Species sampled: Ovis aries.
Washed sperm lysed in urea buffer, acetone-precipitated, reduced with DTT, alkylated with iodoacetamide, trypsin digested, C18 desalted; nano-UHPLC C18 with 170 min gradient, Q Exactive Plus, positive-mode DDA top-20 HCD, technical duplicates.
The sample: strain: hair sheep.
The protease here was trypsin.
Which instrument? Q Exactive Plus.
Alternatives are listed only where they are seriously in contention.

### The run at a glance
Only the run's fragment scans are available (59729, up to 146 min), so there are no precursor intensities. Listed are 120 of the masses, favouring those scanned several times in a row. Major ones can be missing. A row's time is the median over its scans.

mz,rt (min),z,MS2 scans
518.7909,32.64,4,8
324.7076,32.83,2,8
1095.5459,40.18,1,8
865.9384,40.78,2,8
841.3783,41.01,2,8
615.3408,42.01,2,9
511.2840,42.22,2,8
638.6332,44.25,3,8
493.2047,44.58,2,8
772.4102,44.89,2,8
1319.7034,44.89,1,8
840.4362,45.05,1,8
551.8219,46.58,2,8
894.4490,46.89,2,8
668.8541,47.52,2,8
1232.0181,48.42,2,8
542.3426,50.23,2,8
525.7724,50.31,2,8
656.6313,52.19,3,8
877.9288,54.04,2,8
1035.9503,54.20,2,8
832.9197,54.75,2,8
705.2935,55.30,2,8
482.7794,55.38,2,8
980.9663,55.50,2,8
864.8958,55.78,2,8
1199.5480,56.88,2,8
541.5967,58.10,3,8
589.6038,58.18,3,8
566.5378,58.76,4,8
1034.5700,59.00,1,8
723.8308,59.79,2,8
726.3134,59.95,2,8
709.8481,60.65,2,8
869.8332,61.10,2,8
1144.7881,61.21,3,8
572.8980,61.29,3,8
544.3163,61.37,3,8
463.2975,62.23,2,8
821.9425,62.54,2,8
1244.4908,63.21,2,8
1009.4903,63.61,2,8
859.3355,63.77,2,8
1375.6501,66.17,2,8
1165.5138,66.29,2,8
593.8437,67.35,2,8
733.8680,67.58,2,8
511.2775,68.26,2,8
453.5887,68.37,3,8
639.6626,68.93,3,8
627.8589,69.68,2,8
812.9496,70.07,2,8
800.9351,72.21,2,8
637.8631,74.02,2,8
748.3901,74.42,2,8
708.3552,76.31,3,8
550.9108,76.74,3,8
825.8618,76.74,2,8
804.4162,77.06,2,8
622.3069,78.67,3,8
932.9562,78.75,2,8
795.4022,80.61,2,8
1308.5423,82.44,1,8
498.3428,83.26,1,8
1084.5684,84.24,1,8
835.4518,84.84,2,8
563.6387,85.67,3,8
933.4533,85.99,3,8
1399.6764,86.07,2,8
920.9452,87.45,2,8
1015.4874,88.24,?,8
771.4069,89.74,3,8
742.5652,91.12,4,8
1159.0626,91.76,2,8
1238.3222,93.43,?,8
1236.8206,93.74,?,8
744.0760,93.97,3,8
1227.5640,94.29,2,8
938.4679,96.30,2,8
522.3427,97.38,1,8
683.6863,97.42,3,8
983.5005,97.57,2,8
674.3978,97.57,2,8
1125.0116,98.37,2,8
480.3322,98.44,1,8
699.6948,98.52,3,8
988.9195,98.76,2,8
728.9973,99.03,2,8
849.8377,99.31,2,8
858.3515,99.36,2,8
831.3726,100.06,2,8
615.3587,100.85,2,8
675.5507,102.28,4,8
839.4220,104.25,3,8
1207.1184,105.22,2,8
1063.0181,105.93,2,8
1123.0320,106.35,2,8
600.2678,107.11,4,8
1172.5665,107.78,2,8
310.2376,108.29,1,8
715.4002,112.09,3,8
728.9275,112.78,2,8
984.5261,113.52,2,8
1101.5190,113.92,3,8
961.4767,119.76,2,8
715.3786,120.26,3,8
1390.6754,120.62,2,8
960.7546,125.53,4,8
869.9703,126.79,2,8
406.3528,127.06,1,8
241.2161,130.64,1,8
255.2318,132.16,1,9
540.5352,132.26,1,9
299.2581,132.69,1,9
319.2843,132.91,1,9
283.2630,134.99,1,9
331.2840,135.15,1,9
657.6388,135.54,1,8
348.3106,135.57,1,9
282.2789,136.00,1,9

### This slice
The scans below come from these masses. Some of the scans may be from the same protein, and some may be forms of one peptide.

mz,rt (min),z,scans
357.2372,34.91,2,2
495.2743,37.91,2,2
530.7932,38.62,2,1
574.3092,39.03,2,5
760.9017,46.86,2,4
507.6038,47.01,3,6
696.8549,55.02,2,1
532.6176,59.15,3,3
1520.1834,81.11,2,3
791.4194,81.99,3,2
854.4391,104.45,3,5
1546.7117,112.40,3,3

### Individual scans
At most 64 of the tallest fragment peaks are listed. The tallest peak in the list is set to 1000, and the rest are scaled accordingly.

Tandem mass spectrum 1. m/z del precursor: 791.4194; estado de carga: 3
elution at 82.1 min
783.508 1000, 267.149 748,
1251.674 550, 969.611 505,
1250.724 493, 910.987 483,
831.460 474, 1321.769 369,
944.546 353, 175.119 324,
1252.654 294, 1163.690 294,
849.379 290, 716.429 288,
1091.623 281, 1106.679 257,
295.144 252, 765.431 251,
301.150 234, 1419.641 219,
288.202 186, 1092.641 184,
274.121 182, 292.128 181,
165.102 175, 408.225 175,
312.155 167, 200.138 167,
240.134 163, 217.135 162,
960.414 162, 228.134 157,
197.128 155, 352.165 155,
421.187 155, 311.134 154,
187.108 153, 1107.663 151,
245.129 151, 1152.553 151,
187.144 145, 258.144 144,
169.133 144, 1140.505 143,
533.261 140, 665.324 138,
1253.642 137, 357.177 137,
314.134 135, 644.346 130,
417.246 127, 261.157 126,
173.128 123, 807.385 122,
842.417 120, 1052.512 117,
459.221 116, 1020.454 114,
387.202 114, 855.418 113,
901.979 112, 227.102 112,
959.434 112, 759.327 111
Sequences that fit:
1. FFGSLPESWASGHSVPVITVVR (prob. 90%)
Protein: Protein HTATIP2 (JEQ12_010952, A0A835ZMT6)
Peak assignments: y1 (175.12), y7 (783.51), y9 (969.61), y10 (1106.68), y11 (1163.69), y12 (1250.72), y13 (1321.77), y17^2 (910.99), b2 (295.14), b3 (352.17), y17-18^2 (901.98), b4-18 (421.19), a2 (267.15), int(GSL-18) (240.13), int(GSL) (258.14), int(FGS-18) (274.12), int(FGS) (292.13), int(PES) (314.13)
Likely also present: LQDLC(cam)EVQMLYQGMQEEQK (3+), giving b3 (357.18), y4 (533.26), y7 (849.38), y9 (1140.51)

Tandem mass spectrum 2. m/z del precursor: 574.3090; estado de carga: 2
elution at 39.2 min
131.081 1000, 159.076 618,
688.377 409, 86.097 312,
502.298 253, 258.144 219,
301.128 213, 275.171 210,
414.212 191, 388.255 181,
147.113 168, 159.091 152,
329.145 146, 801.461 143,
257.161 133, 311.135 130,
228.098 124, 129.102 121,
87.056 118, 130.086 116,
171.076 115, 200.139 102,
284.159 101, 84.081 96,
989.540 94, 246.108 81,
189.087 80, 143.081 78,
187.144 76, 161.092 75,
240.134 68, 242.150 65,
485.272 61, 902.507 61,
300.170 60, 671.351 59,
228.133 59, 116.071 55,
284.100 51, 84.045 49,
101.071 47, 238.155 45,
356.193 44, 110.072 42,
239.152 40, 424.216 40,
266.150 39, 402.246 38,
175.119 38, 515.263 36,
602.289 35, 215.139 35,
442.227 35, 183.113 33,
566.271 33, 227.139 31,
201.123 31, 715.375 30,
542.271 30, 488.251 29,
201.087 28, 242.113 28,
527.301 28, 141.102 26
Sequences that fit:
1. SASTLWNIQK (prob. 99%)
Protein: Lactate dehydrogenase C (LDHC, A0AC11EIN3)
Peak assignments: y1 (147.11), y2 (275.17), y3 (388.26), y4 (502.30), y5 (688.38), y6 (801.46), y7 (902.51), y8 (989.54), b2 (159.08), b3 (246.11), y1-18 (129.10), y1-17 (130.09), y2-18 (257.16), y2-17 (258.14), y4-17 (485.27), y5-17 (671.35), b3-18 (228.10), b4-18 (329.15), b5-18 (442.23), a2 (131.08), int(ST-28) (161.09), int(ST-18) (171.08), int(TL-28) (187.14), int(ST) (189.09), int(NI-28) (200.14), int(TL) (215.14), int(NI) (228.13), int(IQ) (242.15), int(LW) (300.17), int(WN) (301.13), int(NIQ) (356.19), int(LWN) (414.21), int(STLW) (488.25), int(TLWN) (515.26), int(LWNI) (527.30), int(WNIQ) (542.27), Imm-Q-17 (84.05), Imm-K-17 (84.08), Imm-L/I (86.10), Imm-N (87.06), Imm-Q (101.07), Imm-W (159.09)

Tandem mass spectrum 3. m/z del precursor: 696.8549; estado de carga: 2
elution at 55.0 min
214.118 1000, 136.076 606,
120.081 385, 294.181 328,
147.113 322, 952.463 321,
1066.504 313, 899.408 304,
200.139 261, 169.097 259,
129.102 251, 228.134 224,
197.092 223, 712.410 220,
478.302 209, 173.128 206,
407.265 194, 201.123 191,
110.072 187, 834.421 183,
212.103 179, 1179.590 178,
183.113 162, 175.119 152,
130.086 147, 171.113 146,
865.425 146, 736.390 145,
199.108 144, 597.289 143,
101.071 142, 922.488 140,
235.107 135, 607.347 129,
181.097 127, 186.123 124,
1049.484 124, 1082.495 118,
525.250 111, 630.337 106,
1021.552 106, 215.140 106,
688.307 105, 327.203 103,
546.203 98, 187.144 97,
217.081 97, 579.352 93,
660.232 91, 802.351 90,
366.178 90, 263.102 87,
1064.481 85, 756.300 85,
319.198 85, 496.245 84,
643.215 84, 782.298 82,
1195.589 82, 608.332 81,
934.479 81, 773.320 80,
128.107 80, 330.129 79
Sequences that fit:
1. VNLNSEEEALFK (prob. 99%)
Protein: Lactate dehydrogenase C (LDHC, A0AC11EIN3)
Peak assignments: y1 (147.11), y2 (294.18), y3 (407.27), y4 (478.30), y5 (607.35), y6 (736.39), y7 (865.43), y8 (952.46), y9 (1066.50), y10 (1179.59), b2 (214.12), b3 (327.20), y1-18 (129.10), y1-17 (130.09), y9-17 (1049.48), b2-17 (197.09), b10-17 (1082.50), a2 (186.12), int(NL-28) (200.14), int(SE) (217.08), int(NL) (228.13), int(EEA) (330.13), Imm-F (120.08)
Likely also present: GNPTVEVDLFTAK (2+), giving y3 (319.20), y5 (579.35), y8 (922.49), y9 (1021.55)

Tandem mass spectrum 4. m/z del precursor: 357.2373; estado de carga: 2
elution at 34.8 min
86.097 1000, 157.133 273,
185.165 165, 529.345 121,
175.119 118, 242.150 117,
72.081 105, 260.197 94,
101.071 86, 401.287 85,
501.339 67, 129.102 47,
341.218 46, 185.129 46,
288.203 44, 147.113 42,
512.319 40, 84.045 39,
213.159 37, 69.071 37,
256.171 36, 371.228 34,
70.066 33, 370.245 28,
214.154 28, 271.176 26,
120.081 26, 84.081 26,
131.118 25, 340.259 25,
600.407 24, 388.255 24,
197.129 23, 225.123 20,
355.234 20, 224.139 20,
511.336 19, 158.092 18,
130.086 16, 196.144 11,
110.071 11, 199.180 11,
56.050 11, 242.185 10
Sequences that fit:
1. IAGALLR (prob. 60%)
2. ALGALLR (prob. 5%)
Peak assignments (best match): y1 (175.12), y2 (288.20), y3 (401.29), y5 (529.35), b2 (185.13), b3 (242.15), y1-17 (158.09), y2-17 (271.18), y5-17 (512.32), b3-18 (224.14), a2 (157.13), a3 (214.15), int(GALL) (355.23), Imm-L/I (86.10)

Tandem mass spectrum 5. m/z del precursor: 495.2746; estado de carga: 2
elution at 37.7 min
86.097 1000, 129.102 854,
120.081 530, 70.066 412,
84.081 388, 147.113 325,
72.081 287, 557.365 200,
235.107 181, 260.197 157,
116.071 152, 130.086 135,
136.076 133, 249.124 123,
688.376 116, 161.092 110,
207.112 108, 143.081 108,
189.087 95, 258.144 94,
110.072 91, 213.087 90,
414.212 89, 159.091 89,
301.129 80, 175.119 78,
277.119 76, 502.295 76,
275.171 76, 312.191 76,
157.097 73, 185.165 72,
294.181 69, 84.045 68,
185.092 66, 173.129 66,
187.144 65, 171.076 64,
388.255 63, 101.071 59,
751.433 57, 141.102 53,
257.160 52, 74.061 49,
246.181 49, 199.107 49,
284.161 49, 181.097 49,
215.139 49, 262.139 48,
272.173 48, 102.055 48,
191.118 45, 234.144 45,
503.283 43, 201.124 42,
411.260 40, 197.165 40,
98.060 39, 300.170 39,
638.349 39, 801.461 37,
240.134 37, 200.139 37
Compared with scan 2, this peptide measures about 158.07 Da lighter. Recurring here: scan 2's y1, y2, y3, y4, y5 and y6.
Sequences that fit:
1. STLWNIQK (prob. 99%)
Protein: Lactate dehydrogenase C (LDHC, A0AC11EIN3)
Peak assignments: y1 (147.11), y2 (275.17), y3 (388.26), y4 (502.30), y5 (688.38), y6 (801.46), b2 (189.09), y1-18 (129.10), y1-17 (130.09), y2-18 (257.16), y2-17 (258.14), b2-18 (171.08), b3-18 (284.16), a2 (161.09), int(LWN) (414.21), Imm-T (74.06), Imm-Q-17 (84.05), Imm-K-17 (84.08), Imm-L/I (86.10), Imm-Q (101.07), Imm-W (159.09)

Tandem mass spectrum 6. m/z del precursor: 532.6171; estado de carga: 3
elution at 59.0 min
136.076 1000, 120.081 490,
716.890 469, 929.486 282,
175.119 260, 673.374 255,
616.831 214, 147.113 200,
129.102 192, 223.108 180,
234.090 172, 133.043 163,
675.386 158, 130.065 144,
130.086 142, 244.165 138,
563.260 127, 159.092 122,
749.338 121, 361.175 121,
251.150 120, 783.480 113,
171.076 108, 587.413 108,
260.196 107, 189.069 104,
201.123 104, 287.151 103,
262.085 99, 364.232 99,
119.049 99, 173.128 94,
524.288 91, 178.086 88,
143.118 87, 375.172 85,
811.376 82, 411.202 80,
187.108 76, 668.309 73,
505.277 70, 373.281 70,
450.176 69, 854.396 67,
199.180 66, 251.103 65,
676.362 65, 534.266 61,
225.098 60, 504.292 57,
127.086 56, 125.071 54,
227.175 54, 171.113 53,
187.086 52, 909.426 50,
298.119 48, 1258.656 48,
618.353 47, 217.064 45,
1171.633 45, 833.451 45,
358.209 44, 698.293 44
Sequences that fit:
1. YSIFRPGVLLC(cam)DR (prob. 99%)
Protein: Protein HTATIP2 (JEQ12_010952, A0A835ZMT6)
Peak assignments: y1 (175.12), y3 (450.18), y4 (563.26), y8 (929.49), y10^2 (616.83), y11^2 (673.37), y12^2 (716.89), b2 (251.10), a2 (223.11), int(SI-28) (173.13), int(LL-28) (199.18), int(SI) (201.12), int(LL) (227.18), int(SIFR) (504.29), Imm-F (120.08), Imm-C(cam) (133.04), Imm-Y (136.08)

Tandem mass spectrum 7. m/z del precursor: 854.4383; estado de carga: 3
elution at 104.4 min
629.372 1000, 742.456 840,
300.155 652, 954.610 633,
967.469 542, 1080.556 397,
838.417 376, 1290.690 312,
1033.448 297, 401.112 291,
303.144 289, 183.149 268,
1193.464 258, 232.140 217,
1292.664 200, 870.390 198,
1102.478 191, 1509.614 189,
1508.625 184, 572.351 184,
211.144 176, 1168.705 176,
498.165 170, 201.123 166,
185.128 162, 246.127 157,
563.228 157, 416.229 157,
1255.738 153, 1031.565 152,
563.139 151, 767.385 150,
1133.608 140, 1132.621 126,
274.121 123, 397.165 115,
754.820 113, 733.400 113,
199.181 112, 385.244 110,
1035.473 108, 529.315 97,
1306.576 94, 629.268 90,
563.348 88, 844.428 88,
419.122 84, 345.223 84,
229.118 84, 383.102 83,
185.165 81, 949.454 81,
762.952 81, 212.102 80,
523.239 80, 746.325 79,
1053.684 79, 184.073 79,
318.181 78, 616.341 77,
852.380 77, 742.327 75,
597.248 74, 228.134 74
Sequences that fit:
1. MQHPQTFYC(cam)ISDVVIIGNILGR (prob. 99%)
Protein: Vacuolar fusion protein MON1 homolog (JEQ12_004807, A0A835ZTU9)
Peak assignments: y2 (232.14), y3 (345.22), y5 (572.35), y6 (629.37), y7 (742.46), y9 (954.61), y10 (1053.68), y11 (1168.71), y12 (1255.74), b3 (397.17), b7 (870.39), b8 (1033.45), b9^2 (597.25), b10 (1306.58), b12 (1508.63), b12^2 (754.82), b7-18 (852.38)

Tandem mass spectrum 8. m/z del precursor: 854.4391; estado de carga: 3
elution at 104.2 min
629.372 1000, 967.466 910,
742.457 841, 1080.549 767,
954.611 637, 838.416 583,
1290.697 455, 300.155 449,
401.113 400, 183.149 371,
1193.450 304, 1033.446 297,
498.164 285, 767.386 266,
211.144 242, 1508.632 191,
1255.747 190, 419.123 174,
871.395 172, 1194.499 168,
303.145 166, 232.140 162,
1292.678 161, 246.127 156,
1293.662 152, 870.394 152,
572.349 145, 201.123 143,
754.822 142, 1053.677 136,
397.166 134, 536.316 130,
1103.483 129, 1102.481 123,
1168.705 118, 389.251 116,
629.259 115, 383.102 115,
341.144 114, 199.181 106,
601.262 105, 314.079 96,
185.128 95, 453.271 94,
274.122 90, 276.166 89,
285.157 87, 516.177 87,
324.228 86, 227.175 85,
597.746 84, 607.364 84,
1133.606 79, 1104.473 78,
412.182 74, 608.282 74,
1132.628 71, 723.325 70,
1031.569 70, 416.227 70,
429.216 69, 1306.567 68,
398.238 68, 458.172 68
Same precursor as scan 7 and at about the same time. The peaks in common include that scan's y2, y5, y6, y7, y9, y10, y11 and y12.
Sequences that fit:
1. MQHPQTFYC(cam)ISDVVIIGNILGR (prob. 99%)
Protein: Vacuolar fusion protein MON1 homolog (JEQ12_004807, A0A835ZTU9)
Peak assignments: y2 (232.14), y5 (572.35), y6 (629.37), y7 (742.46), y9 (954.61), y10 (1053.68), y11 (1168.71), y12 (1255.75), b3 (397.17), b6 (723.33), b7 (870.39), b8 (1033.45), b10 (1306.57), b12 (1508.63), b12^2 (754.82), int(IGN) (285.16), int(IIGN) (398.24)

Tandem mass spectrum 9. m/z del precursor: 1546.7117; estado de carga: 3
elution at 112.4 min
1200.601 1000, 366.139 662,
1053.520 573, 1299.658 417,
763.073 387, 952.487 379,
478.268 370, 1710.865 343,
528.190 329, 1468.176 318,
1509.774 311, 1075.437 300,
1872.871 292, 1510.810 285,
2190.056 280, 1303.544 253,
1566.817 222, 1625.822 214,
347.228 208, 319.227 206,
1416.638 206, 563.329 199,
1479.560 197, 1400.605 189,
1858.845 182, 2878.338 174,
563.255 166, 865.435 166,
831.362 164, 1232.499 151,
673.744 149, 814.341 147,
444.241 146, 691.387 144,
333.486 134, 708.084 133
Sequences that fit: no peptide assigned

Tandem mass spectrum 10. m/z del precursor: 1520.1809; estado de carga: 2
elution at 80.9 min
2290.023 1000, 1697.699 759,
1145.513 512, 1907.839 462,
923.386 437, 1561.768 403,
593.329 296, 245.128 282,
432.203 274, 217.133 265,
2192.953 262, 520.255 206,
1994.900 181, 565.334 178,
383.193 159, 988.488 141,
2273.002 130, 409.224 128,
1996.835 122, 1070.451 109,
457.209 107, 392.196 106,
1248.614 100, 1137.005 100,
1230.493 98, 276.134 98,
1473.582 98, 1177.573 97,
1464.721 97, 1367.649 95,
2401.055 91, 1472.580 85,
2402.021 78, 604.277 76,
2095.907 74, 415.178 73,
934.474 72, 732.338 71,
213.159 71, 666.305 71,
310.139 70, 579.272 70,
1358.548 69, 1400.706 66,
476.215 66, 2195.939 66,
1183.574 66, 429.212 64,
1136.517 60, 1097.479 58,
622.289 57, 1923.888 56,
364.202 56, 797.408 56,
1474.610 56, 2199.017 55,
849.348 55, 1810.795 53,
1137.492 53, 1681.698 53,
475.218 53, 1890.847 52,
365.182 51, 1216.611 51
Sequences that fit: none found

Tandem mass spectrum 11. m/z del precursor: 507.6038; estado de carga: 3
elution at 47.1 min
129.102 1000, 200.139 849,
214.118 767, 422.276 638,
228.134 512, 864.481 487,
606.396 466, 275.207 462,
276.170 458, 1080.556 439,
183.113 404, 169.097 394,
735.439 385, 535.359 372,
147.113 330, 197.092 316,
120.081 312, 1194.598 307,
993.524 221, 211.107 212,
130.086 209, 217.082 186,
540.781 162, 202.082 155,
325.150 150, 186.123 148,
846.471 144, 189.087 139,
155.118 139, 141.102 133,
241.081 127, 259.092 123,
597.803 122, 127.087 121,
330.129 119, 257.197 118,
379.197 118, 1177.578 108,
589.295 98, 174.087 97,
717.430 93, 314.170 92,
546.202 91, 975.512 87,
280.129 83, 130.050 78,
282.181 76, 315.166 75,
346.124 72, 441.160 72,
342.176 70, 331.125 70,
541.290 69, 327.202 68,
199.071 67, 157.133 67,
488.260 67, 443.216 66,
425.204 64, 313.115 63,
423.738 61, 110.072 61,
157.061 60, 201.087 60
Against scan 3, the neutral mass is about 128.09 Da heavier. Shared peaks include that scan's b2, b3 and y1. Shifted by that mass: that scan's y2 to 422.28 (y3 here), y3 to 535.36 (y4 here), y4 to 606.40 (y5 here), y5 to 735.44 (y6 here), y6 to 864.48 (y7 here).
Sequences that fit:
1. VNLNSEEEALFKK (prob. 99%)
Protein: Lactate dehydrogenase C (LDHC, A0AC11EIN3)
Peak assignments: y1 (147.11), y2 (275.21), y3 (422.28), y4 (535.36), y5 (606.40), y6 (735.44), y7 (864.48), y8 (993.52), y9 (1080.56), y9^2 (540.78), y10 (1194.60), y10^2 (597.80), b2 (214.12), b3 (327.20), y1-18 (129.10), y1-17 (130.09), y2-18 (257.20), y6-18 (717.43), y7-18 (846.47), y7-18^2 (423.74), y8-18 (975.51), y8-18^2 (488.26), y10-17 (1177.58), y10-17^2 (589.30), b2-17 (197.09), a2 (186.12), int(NS-28) (174.09), int(SE-28) (189.09), int(SE-18) (199.07), int(NL-28) (200.14), int(EA) (201.09), int(NS) (202.08), int(SE) (217.08), int(NL) (228.13), int(EE-18) (241.08), int(EE) (259.09), int(FK) (276.17), int(NSE-18) (313.12), int(EAL) (314.17), int(LNS) (315.17), int(EEA) (330.13), int(NSE) (331.13), int(NLN) (342.18), int(SEE) (346.12), int(EEAL) (443.22), Imm-F (120.08)

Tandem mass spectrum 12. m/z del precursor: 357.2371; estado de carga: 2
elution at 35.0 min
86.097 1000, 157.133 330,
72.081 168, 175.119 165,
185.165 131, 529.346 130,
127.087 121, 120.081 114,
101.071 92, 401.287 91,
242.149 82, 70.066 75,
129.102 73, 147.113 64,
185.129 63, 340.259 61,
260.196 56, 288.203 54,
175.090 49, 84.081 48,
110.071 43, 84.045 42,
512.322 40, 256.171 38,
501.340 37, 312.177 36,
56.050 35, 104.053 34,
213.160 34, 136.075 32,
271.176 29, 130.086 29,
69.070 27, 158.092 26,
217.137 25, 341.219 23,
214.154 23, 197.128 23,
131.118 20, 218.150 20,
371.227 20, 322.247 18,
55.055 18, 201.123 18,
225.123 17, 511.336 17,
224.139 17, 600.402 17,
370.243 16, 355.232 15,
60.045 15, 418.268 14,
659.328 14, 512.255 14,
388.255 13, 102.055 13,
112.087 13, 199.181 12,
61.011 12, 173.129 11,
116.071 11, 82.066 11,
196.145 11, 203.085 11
Sequences that fit:
1. IAGALLR (prob. 55%)
2. ALGALLR (prob. 5%)
Peak assignments (best match): y1 (175.12), y2 (288.20), y3 (401.29), y5 (529.35), b2 (185.13), b3 (242.15), y1-17 (158.09), y2-17 (271.18), y5-17 (512.32), b3-18 (224.14), a2 (157.13), a3 (214.15), int(GALL) (355.23), Imm-L/I (86.10), Imm-R-17 (112.09)

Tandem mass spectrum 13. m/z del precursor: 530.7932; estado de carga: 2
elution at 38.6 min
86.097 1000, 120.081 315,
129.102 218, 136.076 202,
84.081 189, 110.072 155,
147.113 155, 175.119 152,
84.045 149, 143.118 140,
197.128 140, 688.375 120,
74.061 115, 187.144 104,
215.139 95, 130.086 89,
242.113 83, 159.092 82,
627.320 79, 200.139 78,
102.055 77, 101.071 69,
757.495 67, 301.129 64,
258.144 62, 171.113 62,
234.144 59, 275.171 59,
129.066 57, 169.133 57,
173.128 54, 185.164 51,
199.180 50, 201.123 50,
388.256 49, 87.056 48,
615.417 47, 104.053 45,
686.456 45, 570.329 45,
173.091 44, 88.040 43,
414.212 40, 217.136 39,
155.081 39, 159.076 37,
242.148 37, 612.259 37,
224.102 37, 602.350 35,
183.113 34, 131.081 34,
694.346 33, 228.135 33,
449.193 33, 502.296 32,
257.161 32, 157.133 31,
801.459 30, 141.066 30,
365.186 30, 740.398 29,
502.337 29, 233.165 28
Compared with scan 5, this peptide measures about 71.04 Da heavier. The peaks in common include that scan's y1, y2, y3, y4, y5 and y6.
Sequences that fit:
1. ASTLWNIQK (prob. 99%)
Protein: Lactate dehydrogenase C (LDHC, A0AC11EIN3)
Peak assignments: y1 (147.11), y2 (275.17), y3 (388.26), y4 (502.30), y5 (688.38), y6 (801.46), b2 (159.08), y1-18 (129.10), y1-17 (130.09), y2-18 (257.16), y2-17 (258.14), b2-18 (141.07), b3-18 (242.11), a2 (131.08), int(LWN) (414.21), Imm-T (74.06), Imm-Q-17 (84.05), Imm-K-17 (84.08), Imm-L/I (86.10), Imm-N (87.06), Imm-Q (101.07), Imm-W (159.09)

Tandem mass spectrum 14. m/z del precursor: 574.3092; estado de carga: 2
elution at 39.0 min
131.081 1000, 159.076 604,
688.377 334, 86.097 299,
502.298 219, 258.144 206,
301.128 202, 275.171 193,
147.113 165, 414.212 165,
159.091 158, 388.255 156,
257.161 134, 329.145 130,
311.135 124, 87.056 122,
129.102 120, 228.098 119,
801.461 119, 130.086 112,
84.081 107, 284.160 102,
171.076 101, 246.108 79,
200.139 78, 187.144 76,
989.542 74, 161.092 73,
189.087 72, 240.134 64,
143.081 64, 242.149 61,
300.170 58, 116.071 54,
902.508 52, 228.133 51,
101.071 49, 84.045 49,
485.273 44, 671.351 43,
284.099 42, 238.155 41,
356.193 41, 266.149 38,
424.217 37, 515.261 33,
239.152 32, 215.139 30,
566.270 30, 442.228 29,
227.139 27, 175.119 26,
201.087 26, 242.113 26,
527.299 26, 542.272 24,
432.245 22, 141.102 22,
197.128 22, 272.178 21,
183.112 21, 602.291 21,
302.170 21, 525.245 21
The same precursor as scan 2 and at about the same time. Recurring here: that scan's y1, y2, y3, y4, y5, y6, y7 and y8.
Sequences that fit:
1. SASTLWNIQK (prob. 99%)
Protein: Lactate dehydrogenase C (LDHC, A0AC11EIN3)
Peak assignments: y1 (147.11), y2 (275.17), y3 (388.26), y4 (502.30), y5 (688.38), y6 (801.46), y7 (902.51), y8 (989.54), b2 (159.08), b3 (246.11), y1-18 (129.10), y1-17 (130.09), y2-18 (257.16), y2-17 (258.14), y4-17 (485.27), y5-17 (671.35), b3-18 (228.10), b4-18 (329.15), b5-18 (442.23), a2 (131.08), int(ST-28) (161.09), int(ST-18) (171.08), int(TL-28) (187.14), int(ST) (189.09), int(TL-18) (197.13), int(NI-28) (200.14), int(TL) (215.14), int(NI) (228.13), int(IQ) (242.15), int(LW-28) (272.18), int(STL-18) (284.16), int(LW) (300.17), int(WN) (301.13), int(STL) (302.17), int(NIQ) (356.19), int(LWN) (414.21), int(TLWN) (515.26), int(LWNI) (527.30), int(WNIQ) (542.27), Imm-Q-17 (84.05), Imm-K-17 (84.08), Imm-L/I (86.10), Imm-N (87.06), Imm-Q (101.07), Imm-W (159.09)

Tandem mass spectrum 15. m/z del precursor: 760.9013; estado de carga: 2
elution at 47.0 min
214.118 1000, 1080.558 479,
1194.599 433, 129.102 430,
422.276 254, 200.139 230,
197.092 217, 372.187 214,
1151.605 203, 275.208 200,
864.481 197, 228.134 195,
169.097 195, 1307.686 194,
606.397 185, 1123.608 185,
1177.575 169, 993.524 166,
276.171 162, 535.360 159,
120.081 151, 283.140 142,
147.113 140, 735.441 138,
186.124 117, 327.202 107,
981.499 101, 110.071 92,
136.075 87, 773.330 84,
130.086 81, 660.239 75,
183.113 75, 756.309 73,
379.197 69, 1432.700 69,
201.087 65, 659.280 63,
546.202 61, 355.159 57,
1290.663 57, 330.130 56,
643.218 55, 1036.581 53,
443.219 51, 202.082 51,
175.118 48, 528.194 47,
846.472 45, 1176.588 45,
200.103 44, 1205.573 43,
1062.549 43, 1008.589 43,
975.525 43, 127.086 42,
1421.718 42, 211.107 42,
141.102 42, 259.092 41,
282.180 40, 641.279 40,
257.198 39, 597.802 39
The same neutral mass as scan 11, in a different charge state and at about the same time. The peaks in common include that scan's y4, y5, y6, y7, y8, y9, y10 and y10^2.
Sequences that fit:
1. VNLNSEEEALFKK (prob. 99%)
Protein: Lactate dehydrogenase C (LDHC, A0AC11EIN3)
Peak assignments: y1 (147.11), y2 (275.21), y3 (422.28), y4 (535.36), y5 (606.40), y6 (735.44), y7 (864.48), y8 (993.52), y9 (1080.56), y10 (1194.60), y10^2 (597.80), y11 (1307.69), y12 (1421.72), b2 (214.12), b3 (327.20), y1-18 (129.10), y1-17 (130.09), y2-18 (257.20), y7-18 (846.47), y9-18 (1062.55), y10-18 (1176.59), y10-17 (1177.58), y11-17 (1290.66), b2-17 (197.09), a2 (186.12), int(NL-28) (200.14), int(EA) (201.09), int(NS) (202.08), int(NL) (228.13), int(EE) (259.09), int(FK) (276.17), int(EEA) (330.13), Imm-F (120.08)

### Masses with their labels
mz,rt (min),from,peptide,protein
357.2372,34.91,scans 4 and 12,IAGALLR (uncertain),-
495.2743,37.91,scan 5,STLWNIQK,LDHC
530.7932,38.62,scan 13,ASTLWNIQK,LDHC
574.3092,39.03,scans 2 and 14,SASTLWNIQK,LDHC
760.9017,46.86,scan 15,VNLNSEEEALFKK,LDHC
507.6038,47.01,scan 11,VNLNSEEEALFKK,LDHC
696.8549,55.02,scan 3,VNLNSEEEALFK,LDHC
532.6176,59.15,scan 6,YSIFRPGVLLC(cam)DR,Protein HTATIP2 (A0A835ZMT6)
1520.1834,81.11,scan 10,unknown,-
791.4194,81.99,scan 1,FFGSLPESWASGHSVPVITVVR,Protein HTATIP2 (A0A835ZMT6)
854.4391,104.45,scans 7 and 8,MQHPQTFYC(cam)ISDVVIIGNILGR,Vacuolar fusion protein MON1 homolog (A0A835ZTU9)
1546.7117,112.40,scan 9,unknown,-

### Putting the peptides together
- Scans 1 and 6: 2 peptides of Protein HTATIP2 (JEQ12_010952, A0A835ZMT6). These scans cover residues 297-309 and 322-343 of its 880 residues.
- Scans 2, 3, 5, 11, 13, 14 and 15: 5 peptides of Lactate dehydrogenase C (LDHC, A0AC11EIN3). These scans cover residues 306-328 of its 332 residues.